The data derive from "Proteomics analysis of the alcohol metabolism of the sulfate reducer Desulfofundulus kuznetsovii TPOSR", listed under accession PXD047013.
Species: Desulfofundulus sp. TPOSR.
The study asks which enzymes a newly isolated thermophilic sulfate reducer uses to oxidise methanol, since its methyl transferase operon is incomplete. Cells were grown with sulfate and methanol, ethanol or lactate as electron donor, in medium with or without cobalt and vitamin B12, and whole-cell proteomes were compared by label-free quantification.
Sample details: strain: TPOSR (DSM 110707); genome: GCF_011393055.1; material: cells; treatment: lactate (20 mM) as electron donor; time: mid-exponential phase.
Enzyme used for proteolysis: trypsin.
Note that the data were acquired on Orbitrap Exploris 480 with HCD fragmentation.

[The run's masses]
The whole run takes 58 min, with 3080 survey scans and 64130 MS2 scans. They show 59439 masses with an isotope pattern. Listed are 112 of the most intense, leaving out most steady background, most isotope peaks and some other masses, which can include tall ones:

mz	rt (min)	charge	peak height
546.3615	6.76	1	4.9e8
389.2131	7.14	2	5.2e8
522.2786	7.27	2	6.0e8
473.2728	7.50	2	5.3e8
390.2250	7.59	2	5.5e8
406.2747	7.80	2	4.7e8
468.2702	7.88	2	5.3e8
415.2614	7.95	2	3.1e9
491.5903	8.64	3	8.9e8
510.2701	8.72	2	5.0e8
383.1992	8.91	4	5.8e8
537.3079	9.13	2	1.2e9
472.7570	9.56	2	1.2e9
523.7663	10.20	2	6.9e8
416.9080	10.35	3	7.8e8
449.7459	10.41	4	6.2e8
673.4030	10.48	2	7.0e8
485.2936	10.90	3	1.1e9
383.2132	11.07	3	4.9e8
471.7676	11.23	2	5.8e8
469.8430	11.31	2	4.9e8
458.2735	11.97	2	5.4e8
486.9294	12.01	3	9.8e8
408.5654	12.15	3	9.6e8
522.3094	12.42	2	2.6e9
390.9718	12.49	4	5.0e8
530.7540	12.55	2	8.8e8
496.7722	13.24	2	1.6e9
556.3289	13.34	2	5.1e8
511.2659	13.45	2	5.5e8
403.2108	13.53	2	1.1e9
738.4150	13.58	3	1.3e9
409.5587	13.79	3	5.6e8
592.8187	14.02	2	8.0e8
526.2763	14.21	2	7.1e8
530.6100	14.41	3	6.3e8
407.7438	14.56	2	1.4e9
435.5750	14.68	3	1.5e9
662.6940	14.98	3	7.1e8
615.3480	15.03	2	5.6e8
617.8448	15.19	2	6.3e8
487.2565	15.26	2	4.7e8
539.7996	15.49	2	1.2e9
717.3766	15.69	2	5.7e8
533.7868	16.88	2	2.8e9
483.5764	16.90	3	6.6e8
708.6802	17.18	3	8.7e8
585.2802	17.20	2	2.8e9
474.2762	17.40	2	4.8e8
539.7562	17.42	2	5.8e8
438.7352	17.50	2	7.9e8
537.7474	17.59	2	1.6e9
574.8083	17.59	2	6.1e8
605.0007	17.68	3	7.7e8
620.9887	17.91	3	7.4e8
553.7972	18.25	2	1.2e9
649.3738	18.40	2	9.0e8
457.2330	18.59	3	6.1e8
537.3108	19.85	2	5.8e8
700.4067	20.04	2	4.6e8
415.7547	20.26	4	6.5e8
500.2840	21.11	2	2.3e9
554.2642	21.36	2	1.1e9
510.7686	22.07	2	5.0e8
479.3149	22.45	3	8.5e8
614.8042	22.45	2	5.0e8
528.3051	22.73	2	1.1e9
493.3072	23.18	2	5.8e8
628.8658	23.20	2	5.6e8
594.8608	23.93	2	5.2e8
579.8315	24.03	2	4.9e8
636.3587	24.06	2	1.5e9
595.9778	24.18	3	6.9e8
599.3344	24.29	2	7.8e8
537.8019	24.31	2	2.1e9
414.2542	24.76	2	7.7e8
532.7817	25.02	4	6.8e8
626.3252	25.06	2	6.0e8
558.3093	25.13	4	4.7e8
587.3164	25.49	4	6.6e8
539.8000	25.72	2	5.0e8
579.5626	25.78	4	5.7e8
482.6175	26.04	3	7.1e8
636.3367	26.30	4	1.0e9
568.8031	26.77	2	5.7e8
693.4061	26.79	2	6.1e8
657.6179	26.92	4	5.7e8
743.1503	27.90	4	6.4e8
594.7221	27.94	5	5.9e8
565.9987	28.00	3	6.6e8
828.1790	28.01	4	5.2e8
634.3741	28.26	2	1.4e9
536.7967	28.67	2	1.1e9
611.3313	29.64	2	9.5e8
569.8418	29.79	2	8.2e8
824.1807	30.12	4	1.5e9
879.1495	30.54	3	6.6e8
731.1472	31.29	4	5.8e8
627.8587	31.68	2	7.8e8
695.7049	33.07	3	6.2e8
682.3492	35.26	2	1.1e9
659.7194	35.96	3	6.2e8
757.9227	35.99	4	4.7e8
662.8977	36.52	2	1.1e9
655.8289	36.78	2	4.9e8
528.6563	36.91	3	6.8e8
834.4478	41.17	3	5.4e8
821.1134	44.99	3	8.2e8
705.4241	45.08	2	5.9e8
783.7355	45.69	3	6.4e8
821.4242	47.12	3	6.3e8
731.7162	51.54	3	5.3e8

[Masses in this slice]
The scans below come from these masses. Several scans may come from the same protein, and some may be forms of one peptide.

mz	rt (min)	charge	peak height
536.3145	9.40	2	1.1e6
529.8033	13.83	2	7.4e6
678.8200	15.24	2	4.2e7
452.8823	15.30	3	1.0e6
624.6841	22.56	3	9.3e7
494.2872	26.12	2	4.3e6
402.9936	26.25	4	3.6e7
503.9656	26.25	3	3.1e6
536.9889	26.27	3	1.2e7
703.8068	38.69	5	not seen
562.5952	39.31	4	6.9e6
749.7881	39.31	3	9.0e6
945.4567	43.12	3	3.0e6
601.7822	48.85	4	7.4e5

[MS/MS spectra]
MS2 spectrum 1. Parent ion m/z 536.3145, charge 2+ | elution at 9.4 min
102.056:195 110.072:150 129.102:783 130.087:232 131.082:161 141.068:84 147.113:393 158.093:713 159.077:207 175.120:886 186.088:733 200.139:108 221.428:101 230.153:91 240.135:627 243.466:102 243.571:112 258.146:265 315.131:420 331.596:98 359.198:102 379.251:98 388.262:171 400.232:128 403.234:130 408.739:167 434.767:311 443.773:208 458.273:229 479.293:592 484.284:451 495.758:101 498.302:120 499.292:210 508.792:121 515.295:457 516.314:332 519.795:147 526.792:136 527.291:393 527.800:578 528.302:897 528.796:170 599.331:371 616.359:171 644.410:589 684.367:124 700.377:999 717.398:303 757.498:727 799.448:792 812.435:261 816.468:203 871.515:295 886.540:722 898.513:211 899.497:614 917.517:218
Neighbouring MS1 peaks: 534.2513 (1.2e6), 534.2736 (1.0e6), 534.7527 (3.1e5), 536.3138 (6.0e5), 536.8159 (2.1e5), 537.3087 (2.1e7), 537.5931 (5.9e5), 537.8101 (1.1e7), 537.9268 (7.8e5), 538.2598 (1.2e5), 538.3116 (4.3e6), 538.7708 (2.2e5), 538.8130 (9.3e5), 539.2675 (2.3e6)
Best match: NAELKQQLK (very strong, 99%)
Source protein: Cell division protein FtsL (SAMN02745219_01040, A0A1M6DX71, Desulfofundulus thermosubterraneus)
Peak labels: 102.056 imm. E, 129.102 y_1-H2O, 130.087 y_1-NH3, 147.113 y_1, 158.093 a_2, 186.088 b_2, 315.131 b_3, 379.251 y_6^2, 388.262 y_3, 434.767 y_7-H2O^2, 443.773 y_7^2, 479.293 y_8^2, 498.302 y_4-H2O, 499.292 y_4-NH3, 516.314 y_4, 527.800 prec-NH3^2, 644.410 y_5, 684.367 b_6, 757.498 y_6, 812.435 b_7, 886.540 y_7
Probably co-isolated: GTVVTGRVER/2 at m/z 537.31, with 159.077 b_2, 175.120 y_1, 258.146 b_3, 403.234 y_3, 616.359 y_5, 717.398 y_6, 816.468 y_7, 899.497 b_9

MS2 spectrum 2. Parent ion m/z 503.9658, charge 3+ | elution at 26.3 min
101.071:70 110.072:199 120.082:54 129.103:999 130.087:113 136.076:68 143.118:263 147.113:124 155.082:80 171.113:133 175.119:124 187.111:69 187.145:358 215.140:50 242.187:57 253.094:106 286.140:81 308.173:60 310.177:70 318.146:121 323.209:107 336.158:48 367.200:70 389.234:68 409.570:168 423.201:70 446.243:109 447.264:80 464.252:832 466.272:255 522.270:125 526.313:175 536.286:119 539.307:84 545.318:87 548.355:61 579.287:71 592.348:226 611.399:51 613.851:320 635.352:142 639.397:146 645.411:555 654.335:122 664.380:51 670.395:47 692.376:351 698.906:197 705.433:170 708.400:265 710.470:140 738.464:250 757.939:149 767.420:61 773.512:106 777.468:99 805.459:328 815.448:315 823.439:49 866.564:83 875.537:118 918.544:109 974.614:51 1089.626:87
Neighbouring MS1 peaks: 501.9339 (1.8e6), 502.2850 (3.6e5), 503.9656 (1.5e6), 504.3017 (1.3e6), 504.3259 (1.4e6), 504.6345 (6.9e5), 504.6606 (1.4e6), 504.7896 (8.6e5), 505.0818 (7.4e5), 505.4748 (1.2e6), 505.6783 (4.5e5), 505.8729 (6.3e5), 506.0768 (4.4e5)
Best match: LGLHDVGLLKPGYK (very strong, 99%)
Source protein: 5-methylthioadenosine/S-adenosylhomocysteine deaminase (mtaD, A0A1M6EJ89, Desulfofundulus thermosubterraneus)
Peak labels: 110.072 imm. H, 129.103 y_1-H2O, 130.087 y_1-NH3, 136.076 imm. Y, 143.118 a_2, 147.113 y_1, 155.082 internal PG, 171.113 b_2, 242.187 internal LK, 253.094 internal HD, 308.173 internal GLH, 310.177 y_2, 318.146 internal PGY, 367.200 y_3, 409.570 y_11^3, 423.201 internal GLHD, 446.243 y_4-H2O, 447.264 y_12^3, 464.252 y_4, 466.272 y_13^3, 536.286 b_5, 545.318 y_10^2, 592.348 y_5, 613.851 y_11^2, 635.352 b_6, 664.380 a_7, 670.395 y_12^2, 692.376 b_7, 698.906 y_13^2, 705.433 y_6, 777.468 a_8, 805.459 b_8, 875.537 y_8, 918.544 b_9, 974.614 y_9, 1089.626 y_10

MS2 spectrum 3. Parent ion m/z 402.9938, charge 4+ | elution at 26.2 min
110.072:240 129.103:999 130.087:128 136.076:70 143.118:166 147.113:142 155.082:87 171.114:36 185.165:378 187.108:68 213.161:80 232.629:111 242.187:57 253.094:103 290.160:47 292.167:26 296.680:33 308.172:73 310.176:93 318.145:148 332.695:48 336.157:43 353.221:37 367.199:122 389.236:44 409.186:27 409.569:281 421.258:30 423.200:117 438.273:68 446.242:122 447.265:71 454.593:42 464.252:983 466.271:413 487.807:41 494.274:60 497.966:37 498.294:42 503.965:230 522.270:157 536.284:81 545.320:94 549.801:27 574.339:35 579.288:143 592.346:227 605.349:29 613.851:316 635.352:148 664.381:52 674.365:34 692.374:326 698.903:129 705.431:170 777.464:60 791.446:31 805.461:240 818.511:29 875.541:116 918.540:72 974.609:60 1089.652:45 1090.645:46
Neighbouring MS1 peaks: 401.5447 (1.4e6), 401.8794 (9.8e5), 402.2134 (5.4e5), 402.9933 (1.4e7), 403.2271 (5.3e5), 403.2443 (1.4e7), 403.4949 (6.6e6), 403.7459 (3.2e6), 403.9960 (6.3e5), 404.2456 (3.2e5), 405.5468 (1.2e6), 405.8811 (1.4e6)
Relative to scan 2, the neutral mass is about 99.07 Da heavier. The two peak together, so the shorter may have broken off the longer in the ion source. Shared peaks include that scan's y_8, y_9, y_10^2, y_11^2, y_11^3, y_12^3, y_13^2 and y_13^3. Shifted by that mass: scan 2's b_5 to 635.352 (b_6 here), b_7 to 791.446 (b_8 here).
Best match: VLGLHDVGLLKPGYK (very strong, 99%)
Source protein: 5-methylthioadenosine/S-adenosylhomocysteine deaminase (mtaD, A0A1M6EJ89, Desulfofundulus thermosubterraneus)
Peak labels: 110.072 imm. H, 129.103 y_1-H2O, 130.087 y_1-NH3, 136.076 imm. Y, 143.118 internal LG-CO, 147.113 y_1, 155.082 internal PG, 171.114 internal LG, 185.165 a_2, 213.161 b_2, 232.629 y_4^2, 242.187 a_3, 253.094 internal HD, 292.167 y_2-H2O, 296.680 y_5^2, 308.172 internal GLH, 310.176 y_2, 318.145 internal PGY, 353.221 y_6^2, 367.199 y_3, 409.186 internal HDVG, 409.569 y_11^3, 421.258 internal LGLH, 423.200 internal GLHD, 438.273 y_8^2, 446.242 y_4-H2O, 447.265 y_12^3, 464.252 y_4, 466.271 y_13^3, 487.807 y_9^2, 503.965 y_14^3, 545.320 y_10^2, 592.346 y_5, 613.851 y_11^2, 635.352 b_6, 698.903 y_13^2, 705.431 y_6, 791.446 b_8, 818.511 y_7, 875.541 y_8, 974.609 y_9

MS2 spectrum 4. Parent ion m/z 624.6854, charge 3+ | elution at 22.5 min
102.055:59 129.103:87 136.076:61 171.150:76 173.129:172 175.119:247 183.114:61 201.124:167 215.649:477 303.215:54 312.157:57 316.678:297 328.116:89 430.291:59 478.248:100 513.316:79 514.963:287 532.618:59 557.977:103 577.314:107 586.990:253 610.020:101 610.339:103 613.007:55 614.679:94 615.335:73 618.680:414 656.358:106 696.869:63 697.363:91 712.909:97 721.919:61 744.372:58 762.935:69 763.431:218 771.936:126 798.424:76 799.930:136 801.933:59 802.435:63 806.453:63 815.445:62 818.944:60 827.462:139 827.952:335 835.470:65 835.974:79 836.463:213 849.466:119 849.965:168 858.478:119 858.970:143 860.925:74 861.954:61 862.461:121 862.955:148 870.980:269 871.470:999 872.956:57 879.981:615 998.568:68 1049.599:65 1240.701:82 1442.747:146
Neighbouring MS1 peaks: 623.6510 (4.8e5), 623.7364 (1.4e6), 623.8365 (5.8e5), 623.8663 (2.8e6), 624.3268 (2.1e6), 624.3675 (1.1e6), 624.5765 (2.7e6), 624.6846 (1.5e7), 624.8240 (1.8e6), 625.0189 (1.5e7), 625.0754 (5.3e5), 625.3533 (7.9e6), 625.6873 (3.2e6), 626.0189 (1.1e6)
Best match: ISETLNRLALESDRVR (very strong, 99%)
Source protein: Putative adenylylsulfate reductase-associated electron transfer protein QmoB (SAMN02745219_03060, A0A1M6L585, Desulfofundulus thermosubterraneus)
Peak labels: 102.055 imm. E, 173.129 a_2, 175.119 y_1, 183.114 b_2-H2O, 201.124 b_2, 215.649 y_3^2, 312.157 b_3-H2O, 316.678 y_5^2, 430.291 y_3, 514.963 y_13^3, 557.977 y_14^3, 586.990 y_15^3, 618.680 prec-H2O^3, 656.358 y_11-NH3^2, 712.909 y_12-NH3^2, 744.372 y_6-NH3, 762.935 y_13-H2O^2, 763.431 y_13-NH3^2, 771.936 y_13^2, 799.930 b_14^2, 827.462 y_14-H2O^2, 827.952 y_14-NH3^2, 836.463 y_14^2, 849.466 b_15^2, 849.965 b_15^2 isotope, 870.980 y_15-H2O^2, 871.470 y_15-NH3^2, 879.981 y_15^2, 998.568 b_9, 1240.701 b_11, 1442.747 b_13

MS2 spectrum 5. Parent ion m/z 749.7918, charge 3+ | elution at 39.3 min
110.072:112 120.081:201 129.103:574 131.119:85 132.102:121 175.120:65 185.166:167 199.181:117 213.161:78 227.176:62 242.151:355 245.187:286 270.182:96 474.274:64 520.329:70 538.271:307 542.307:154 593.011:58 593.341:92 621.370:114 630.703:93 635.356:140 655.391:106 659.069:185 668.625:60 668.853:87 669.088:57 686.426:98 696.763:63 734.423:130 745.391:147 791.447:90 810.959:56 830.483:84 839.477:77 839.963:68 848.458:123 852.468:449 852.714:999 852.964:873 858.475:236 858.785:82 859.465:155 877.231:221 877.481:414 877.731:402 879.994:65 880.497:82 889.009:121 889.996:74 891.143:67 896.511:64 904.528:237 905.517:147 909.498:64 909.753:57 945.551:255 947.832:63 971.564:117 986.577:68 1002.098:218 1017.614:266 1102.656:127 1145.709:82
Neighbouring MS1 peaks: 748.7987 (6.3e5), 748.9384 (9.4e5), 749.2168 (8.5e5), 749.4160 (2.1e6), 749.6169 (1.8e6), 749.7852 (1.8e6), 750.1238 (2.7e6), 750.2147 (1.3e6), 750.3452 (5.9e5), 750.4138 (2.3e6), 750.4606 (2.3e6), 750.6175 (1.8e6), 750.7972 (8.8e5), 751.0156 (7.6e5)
Against scan 3, this peptide measures about 638.41 Da heavier. Recurring here: that scan's b_2, b_6 and b_8. Shifted by that mass: that scan's y_4 to 1102.656 (y_10 here).
Best match: VLGLHDVGLLKPGYKADIILI (very strong, 99%)
Source protein: 5-methylthioadenosine/S-adenosylhomocysteine deaminase (mtaD, A0A1M6EJ89, Desulfofundulus thermosubterraneus)
Peak labels: 110.072 imm. H, 132.102 y_1, 185.166 a_2, 213.161 b_2, 227.176 y_2-H2O, 245.187 y_2, 270.182 b_3, 520.329 b_5, 635.356 b_6, 734.423 b_7, 791.447 b_8, 880.497 b_17-NH3^2, 889.009 b_17^2, 904.528 b_9, 945.551 b_18^2, 1002.098 b_19^2, 1017.614 b_10, 1102.656 y_10, 1145.709 b_11

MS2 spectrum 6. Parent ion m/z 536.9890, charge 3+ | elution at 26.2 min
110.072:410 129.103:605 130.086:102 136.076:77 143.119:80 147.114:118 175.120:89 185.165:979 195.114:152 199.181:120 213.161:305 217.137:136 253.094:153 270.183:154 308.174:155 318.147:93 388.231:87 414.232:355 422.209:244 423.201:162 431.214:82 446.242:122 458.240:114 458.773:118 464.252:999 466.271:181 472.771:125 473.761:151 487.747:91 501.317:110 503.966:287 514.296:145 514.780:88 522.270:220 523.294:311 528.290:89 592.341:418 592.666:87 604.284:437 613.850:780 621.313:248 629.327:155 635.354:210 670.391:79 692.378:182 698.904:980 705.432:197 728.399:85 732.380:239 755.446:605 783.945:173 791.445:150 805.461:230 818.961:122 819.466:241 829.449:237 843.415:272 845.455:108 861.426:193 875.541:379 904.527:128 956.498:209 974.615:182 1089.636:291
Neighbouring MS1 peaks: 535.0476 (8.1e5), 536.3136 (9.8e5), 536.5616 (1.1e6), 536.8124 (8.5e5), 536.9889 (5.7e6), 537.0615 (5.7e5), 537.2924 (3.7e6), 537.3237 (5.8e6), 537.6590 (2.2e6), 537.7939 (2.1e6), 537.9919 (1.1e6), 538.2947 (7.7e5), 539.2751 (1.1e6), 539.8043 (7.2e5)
The same neutral mass as scan 3, at another charge and at about the same time. The peaks in common include that scan's y_4, y_6, y_8, y_9, y_11^2, y_13^2, y_13^3 and y_14^3.
Best match: VLGLHDVGLLKPGYK (very strong, 99%)
Source protein: 5-methylthioadenosine/S-adenosylhomocysteine deaminase (mtaD, A0A1M6EJ89, Desulfofundulus thermosubterraneus)
Peak labels: 110.072 imm. H, 129.103 y_1-H2O, 130.086 y_1-NH3, 136.076 imm. Y, 147.114 y_1, 185.165 a_2, 213.161 b_2, 253.094 internal HD, 270.183 b_3, 308.174 internal GLH, 318.147 internal PGY, 423.201 internal GLHD, 446.242 y_4-H2O, 464.252 y_4, 466.271 y_13^3, 503.966 y_14^3, 613.850 y_11^2, 635.354 b_6, 670.391 y_12^2, 698.904 y_13^2, 705.432 y_6, 755.446 y_14^2, 791.445 b_8, 875.541 y_8, 904.527 b_9, 974.615 y_9, 1089.636 y_10

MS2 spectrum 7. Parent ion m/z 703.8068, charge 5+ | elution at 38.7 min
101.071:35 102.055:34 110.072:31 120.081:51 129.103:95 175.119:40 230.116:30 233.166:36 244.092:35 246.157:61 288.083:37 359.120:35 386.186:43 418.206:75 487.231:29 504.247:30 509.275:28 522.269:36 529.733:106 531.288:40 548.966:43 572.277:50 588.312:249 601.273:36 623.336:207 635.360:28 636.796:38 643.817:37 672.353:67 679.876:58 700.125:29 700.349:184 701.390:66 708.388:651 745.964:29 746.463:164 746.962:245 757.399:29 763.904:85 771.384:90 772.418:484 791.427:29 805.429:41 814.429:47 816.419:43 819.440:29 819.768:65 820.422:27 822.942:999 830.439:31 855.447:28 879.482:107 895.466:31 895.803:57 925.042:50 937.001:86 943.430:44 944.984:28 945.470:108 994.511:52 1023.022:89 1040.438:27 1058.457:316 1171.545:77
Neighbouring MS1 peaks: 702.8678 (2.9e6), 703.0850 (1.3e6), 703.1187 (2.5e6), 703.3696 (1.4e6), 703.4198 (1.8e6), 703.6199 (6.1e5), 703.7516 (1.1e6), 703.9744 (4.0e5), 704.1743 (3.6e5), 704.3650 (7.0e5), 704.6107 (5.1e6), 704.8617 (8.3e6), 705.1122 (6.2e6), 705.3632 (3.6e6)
Best match: VLGLHDVGLLKPGYKADIILINLDQPHFYPR (very weak, 35%) / something else (moderate, 65%)
Source protein: 5-methylthioadenosine/S-adenosylhomocysteine deaminase (mtaD, A0A1M6EJ89, Desulfofundulus thermosubterraneus), if the peptide is right
Peak labels: 101.071 imm. Q, 110.072 imm. H, 120.081 imm. F, 175.119 y_1, 418.206 y_3-NH3, 635.360 b_6, 643.817 y_10^2, 700.349 y_11^2, 791.427 b_8, 816.419 y_6
Probably co-isolated: TFHTGGVAGDDITQGLPRVEELFEAR/4 at m/z 704.61, with 246.157 y_2, 487.231 b_4, 522.269 y_4, 601.273 b_6, 943.430 b_10, 1058.457 b_11, 1171.545 b_12

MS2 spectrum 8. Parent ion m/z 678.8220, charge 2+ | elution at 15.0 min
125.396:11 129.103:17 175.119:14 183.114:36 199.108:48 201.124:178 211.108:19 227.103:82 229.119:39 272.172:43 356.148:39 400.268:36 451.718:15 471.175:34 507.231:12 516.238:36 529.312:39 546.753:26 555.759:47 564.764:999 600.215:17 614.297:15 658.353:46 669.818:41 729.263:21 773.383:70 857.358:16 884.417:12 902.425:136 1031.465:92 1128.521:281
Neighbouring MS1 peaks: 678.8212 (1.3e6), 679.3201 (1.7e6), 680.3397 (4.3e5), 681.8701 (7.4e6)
Best match: EVPEEDEEKPR (very strong, 99%)
Source protein: Putative adenylylsulfate reductase-associated electron transfer protein QmoB (SAMN02745219_03060, A0A1M6L585, Desulfofundulus thermosubterraneus)
Peak labels: 175.119 y_1, 199.108 internal PE-CO, 201.124 a_2, 211.108 b_2-H2O, 227.103 internal PE, 229.119 b_2, 272.172 y_2, 356.148 internal PEE, 400.268 y_3, 451.718 y_7^2, 471.175 internal PEED, 507.231 y_8-H2O^2, 516.238 y_8^2, 529.312 y_4, 555.759 y_9-H2O^2, 564.764 y_9^2, 600.215 internal PEEDE, 614.297 y_10^2, 658.353 y_5, 669.818 prec-H2O^2, 729.263 internal PEEDEE, 773.383 y_6, 884.417 y_7-H2O, 902.425 y_7, 1031.465 y_8, 1128.521 y_9

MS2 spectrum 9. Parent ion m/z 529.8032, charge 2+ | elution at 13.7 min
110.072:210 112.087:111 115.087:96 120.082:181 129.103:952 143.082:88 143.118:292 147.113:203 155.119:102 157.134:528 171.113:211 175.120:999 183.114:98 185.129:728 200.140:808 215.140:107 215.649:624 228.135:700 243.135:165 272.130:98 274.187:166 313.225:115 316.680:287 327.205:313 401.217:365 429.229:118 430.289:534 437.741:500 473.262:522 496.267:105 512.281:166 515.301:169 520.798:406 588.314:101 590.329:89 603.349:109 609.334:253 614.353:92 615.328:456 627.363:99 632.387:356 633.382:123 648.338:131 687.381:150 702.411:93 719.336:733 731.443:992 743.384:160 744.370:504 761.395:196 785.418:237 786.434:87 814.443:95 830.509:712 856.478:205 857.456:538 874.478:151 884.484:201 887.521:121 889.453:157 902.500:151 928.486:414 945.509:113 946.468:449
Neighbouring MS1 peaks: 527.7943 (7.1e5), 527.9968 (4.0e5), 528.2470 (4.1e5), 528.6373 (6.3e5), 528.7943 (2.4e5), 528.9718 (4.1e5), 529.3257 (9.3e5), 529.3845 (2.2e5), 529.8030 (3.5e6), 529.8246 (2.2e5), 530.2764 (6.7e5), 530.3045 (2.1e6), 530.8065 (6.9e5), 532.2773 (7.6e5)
Against scan 4, the neutral mass is about 813.44 Da lighter. The peaks in common include that scan's y_1, y_3 and y_5^2. Moved by the same mass, divided by the ion's charge: that scan's b_9 to 185.129 (b_2 here), y_15^2 to 473.262 (y_8^2 here).
Best match: LALESDRVR (very strong, 99%)
Source protein: Putative adenylylsulfate reductase-associated electron transfer protein QmoB (SAMN02745219_03060, A0A1M6L585, Desulfofundulus thermosubterraneus)
Peak labels: 112.087 imm. R-NH3, 157.134 a_2, 175.120 y_1, 185.129 b_2, 215.140 internal LE-CO, 243.135 internal LE, 274.187 y_2, 316.680 y_5^2, 429.229 y_7-NH3^2, 430.289 y_3, 437.741 y_7^2, 473.262 y_8^2, 520.798 prec-H2O^2, 615.328 y_5-NH3, 743.384 y_6-H2O, 744.370 y_6-NH3, 761.395 y_6, 785.418 b_7, 856.478 y_7-H2O, 857.456 y_7-NH3, 874.478 y_7, 884.484 b_8, 928.486 y_8-NH3, 945.509 y_8

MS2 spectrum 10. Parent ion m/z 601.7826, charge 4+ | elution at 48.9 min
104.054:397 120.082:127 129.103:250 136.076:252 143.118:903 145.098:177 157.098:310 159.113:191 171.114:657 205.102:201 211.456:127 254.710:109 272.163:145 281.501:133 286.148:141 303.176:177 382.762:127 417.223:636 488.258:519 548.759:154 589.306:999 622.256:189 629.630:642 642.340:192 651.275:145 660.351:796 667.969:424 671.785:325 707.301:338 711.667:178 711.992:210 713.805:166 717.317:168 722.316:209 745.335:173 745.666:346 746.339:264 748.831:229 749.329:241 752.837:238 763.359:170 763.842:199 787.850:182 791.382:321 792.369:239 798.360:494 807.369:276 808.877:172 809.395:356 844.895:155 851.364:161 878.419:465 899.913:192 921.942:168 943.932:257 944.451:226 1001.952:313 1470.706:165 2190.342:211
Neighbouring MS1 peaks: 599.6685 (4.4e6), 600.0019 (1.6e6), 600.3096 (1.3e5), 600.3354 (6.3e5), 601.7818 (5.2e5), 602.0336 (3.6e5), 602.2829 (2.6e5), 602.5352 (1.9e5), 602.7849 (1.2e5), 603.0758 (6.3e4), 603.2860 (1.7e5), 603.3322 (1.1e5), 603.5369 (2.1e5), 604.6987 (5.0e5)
Best match: VATMDPTALAAFDALSMATANGAR, carrying a calcium ion in place of two protons (+37.947 Da) at an undetermined site (strong, 90%)
Source protein: 5-methylthioadenosine/S-adenosylhomocysteine deaminase (mtaD, A0A1M6EJ89, Desulfofundulus thermosubterraneus)
Peak labels: 104.054 imm. M, 120.082 imm. F, 143.118 a_2, 171.114 b_2, 272.163 b_3, 286.148 y_3-NH3, 303.176 y_3, 417.223 y_4, 488.258 y_5, 589.306 y_6, 642.340 y_7-H2O, 660.351 y_7, 717.317 y_14^2, 752.837 y_15^2, 791.382 y_8, 844.895 y_17^2, 878.419 y_9, 943.932 y_19^2

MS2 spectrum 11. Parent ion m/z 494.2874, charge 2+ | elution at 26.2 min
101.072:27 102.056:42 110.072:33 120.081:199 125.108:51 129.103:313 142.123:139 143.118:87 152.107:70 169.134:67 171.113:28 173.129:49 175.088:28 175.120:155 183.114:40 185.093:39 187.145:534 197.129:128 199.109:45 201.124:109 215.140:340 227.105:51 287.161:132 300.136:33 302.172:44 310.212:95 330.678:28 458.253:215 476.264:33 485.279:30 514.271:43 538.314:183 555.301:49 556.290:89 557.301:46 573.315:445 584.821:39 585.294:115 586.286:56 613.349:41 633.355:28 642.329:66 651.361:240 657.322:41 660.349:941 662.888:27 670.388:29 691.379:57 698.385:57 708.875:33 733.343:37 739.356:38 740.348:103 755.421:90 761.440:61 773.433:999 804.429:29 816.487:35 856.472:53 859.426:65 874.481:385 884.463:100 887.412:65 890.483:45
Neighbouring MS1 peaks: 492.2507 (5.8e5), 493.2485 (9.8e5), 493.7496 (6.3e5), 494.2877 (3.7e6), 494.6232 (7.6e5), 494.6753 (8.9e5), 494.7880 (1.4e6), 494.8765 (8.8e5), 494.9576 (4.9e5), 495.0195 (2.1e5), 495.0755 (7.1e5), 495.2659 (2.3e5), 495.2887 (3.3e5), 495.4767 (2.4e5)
Best match: LTISPW[Oxidation]VR (moderate, 70%) / something else (very weak, 30%)
Source protein: Putative adenylylsulfate reductase-associated electron transfer protein QmoB (SAMN02745219_03060, A0A1M6L585, Desulfofundulus thermosubterraneus), if the peptide is right
Peak labels: 173.129 internal IS-CO, 175.120 y_1, 183.114 internal IS-H2O, 185.093 internal SP, 187.145 a_2, 197.129 b_2-H2O, 201.124 internal IS, 215.140 b_2, 287.161 y_4^2, 300.136 internal PW[Oxidation], 302.172 internal TIS, 310.212 b_3-H2O, 330.678 y_5^2, 458.253 y_3-H2O, 476.264 y_3, 485.279 prec-H2O^2, 556.290 y_4-NH3, 573.315 y_4, 660.349 y_5, 755.421 y_6-H2O, 773.433 y_6, 856.472 y_7-H2O, 874.481 y_7

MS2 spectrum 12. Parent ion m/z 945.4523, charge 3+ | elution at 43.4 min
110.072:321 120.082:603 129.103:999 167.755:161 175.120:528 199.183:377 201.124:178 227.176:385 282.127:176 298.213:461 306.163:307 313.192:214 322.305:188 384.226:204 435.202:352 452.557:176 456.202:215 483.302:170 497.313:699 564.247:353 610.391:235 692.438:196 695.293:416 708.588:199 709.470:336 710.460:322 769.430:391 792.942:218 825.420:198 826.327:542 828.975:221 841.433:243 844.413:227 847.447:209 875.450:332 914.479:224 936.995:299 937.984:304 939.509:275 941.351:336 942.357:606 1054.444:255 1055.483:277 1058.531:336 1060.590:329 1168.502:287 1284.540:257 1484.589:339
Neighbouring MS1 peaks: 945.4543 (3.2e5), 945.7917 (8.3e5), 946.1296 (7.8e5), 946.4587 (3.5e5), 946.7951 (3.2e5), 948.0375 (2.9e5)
Best match: LLAAGALVGLGTDGAASNNNLDMMEEMR (strong, 90%)
Source protein: 5-methylthioadenosine/S-adenosylhomocysteine deaminase (mtaD, A0A1M6EJ89, Desulfofundulus thermosubterraneus)
Peak labels: 175.120 y_1, 199.183 a_2, 227.176 b_2, 298.213 b_3, 306.163 y_2, 435.202 y_3, 497.313 b_6, 564.247 y_4, 610.391 b_7, 695.293 y_5, 709.470 b_8, 826.327 y_6, 941.351 y_7, 1054.444 y_8, 1168.502 y_9

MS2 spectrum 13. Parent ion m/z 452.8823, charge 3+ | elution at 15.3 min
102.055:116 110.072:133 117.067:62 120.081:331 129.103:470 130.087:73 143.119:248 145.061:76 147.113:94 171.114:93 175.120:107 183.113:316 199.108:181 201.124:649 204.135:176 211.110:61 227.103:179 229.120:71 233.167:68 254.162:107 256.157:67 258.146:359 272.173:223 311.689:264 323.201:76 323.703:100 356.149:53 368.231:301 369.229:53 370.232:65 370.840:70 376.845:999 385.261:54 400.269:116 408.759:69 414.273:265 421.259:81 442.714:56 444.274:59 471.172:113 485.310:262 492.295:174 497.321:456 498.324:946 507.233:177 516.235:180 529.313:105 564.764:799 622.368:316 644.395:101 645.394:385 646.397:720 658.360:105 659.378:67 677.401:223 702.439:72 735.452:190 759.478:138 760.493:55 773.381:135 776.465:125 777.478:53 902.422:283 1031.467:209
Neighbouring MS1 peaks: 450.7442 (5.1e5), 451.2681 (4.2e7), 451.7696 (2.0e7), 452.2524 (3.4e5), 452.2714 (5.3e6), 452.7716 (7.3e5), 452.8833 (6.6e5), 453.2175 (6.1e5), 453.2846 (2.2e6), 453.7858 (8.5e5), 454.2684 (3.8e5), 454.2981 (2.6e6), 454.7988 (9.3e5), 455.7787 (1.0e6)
Same neutral mass as scan 8, at another charge and at about the same time. The peaks in common include scan 8's y_3, y_4, y_5, y_6, y_7, y_8, y_8^2 and y_9^2.
Best match: EVPEEDEEKPR (very strong, 99%)
Source protein: Putative adenylylsulfate reductase-associated electron transfer protein QmoB (SAMN02745219_03060, A0A1M6L585, Desulfofundulus thermosubterraneus)
Peak labels: 102.055 a_1, 175.120 y_1, 201.124 a_2, 211.110 b_2-H2O, 229.120 b_2, 254.162 y_2-H2O, 256.157 y_4-H2O^2, 272.173 y_2, 356.149 internal PEE, 376.845 y_9^3, 400.269 y_3, 442.714 y_7-H2O^2, 471.172 internal PEED, 507.233 y_8-H2O^2, 516.235 y_8^2, 529.313 y_4, 564.764 y_9^2, 658.360 y_5, 773.381 y_6, 902.422 y_7, 1031.467 y_8

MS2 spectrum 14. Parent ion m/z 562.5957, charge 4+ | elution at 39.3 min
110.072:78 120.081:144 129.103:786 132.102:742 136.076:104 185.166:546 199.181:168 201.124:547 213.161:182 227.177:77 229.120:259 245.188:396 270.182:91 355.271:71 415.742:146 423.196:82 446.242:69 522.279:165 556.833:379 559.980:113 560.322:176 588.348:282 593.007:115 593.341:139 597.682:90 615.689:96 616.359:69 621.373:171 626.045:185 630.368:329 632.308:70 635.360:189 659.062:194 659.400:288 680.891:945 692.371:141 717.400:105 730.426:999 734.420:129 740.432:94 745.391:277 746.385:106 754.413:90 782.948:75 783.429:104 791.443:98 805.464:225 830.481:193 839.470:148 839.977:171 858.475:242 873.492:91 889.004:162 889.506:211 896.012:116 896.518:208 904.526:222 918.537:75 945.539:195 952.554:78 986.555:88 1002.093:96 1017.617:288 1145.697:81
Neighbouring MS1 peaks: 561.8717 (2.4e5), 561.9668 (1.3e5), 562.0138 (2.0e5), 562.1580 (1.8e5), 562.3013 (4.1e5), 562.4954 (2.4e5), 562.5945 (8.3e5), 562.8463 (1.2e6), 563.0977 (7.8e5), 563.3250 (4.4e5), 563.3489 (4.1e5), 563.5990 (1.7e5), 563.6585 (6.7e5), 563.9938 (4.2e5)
Same neutral mass as scan 5, in a different charge state and at about the same time. The peaks in common include that scan's b_9, b_10, b_11, b_17^2, b_18^2, b_19^2, y_1 and y_2.
Best match: VLGLHDVGLLKPGYKADIILI (very strong, 99%)
Source protein: 5-methylthioadenosine/S-adenosylhomocysteine deaminase (mtaD, A0A1M6EJ89, Desulfofundulus thermosubterraneus)
Peak labels: 110.072 imm. H, 132.102 y_1, 136.076 imm. Y, 185.166 a_2, 213.161 b_2, 227.177 y_2-H2O, 245.188 y_2, 270.182 b_3, 355.271 internal LLK, 446.242 internal KPGY, 593.007 b_17^3, 593.341 b_17^3 isotope, 632.308 internal PGYKAD, 635.360 b_6, 734.420 b_7, 791.443 b_8, 889.004 b_17^2, 889.506 b_17^2 isotope, 904.526 b_9, 945.539 b_18^2, 1002.093 b_19^2, 1017.617 b_10, 1145.697 b_11

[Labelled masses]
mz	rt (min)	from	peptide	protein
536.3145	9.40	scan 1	NAELKQQLK	Cell division protein FtsL (A0A1M6DX71)
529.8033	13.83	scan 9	LALESDRVR	Putative adenylylsulfate reductase-associated electron transfer protein QmoB (A0A1M6L585)
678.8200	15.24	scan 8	EVPEEDEEKPR	Putative adenylylsulfate reductase-associated electron transfer protein QmoB (A0A1M6L585)
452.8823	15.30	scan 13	EVPEEDEEKPR	Putative adenylylsulfate reductase-associated electron transfer protein QmoB (A0A1M6L585)
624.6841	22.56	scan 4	ISETLNRLALESDRVR	Putative adenylylsulfate reductase-associated electron transfer protein QmoB (A0A1M6L585)
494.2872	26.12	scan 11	LTISPW[Oxidation]VR (uncertain)	Putative adenylylsulfate reductase-associated electron transfer protein QmoB (A0A1M6L585), if the peptide is right
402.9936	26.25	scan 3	VLGLHDVGLLKPGYK	mtaD
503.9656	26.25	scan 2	LGLHDVGLLKPGYK	mtaD
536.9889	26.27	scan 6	VLGLHDVGLLKPGYK	mtaD
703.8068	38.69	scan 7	VLGLHDVGLLKPGYKADIILINLDQPHFYPR (only a guess)	mtaD, if the peptide is right
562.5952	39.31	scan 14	VLGLHDVGLLKPGYKADIILI	mtaD
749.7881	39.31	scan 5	VLGLHDVGLLKPGYKADIILI	mtaD
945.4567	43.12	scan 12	LLAAGALVGLGTDGAASNNNLDMMEEMR	mtaD
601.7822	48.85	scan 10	VATMDPTALAAFDALSMATANGAR and a calcium ion in place of two protons (+37.947 Da), position not fixed by the fragments	mtaD

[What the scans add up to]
- Scans 2, 3, 5, 6, 10, 12 and 14: 5 peptides of 5-methylthioadenosine/S-adenosylhomocysteine deaminase (mtaD, A0A1M6EJ89, Desulfofundulus thermosubterraneus). These scans cover residues 288-315 and 323-367 of its 433 residues. Scan 7 may belong here too.
- Scans 4, 8, 9 and 13: 3 peptides of Putative adenylylsulfate reductase-associated electron transfer protein QmoB (SAMN02745219_03060, A0A1M6L585, Desulfofundulus thermosubterraneus). These scans cover residues 593-603 and 687-702 of its 736 residues. Scan 11 may belong here too.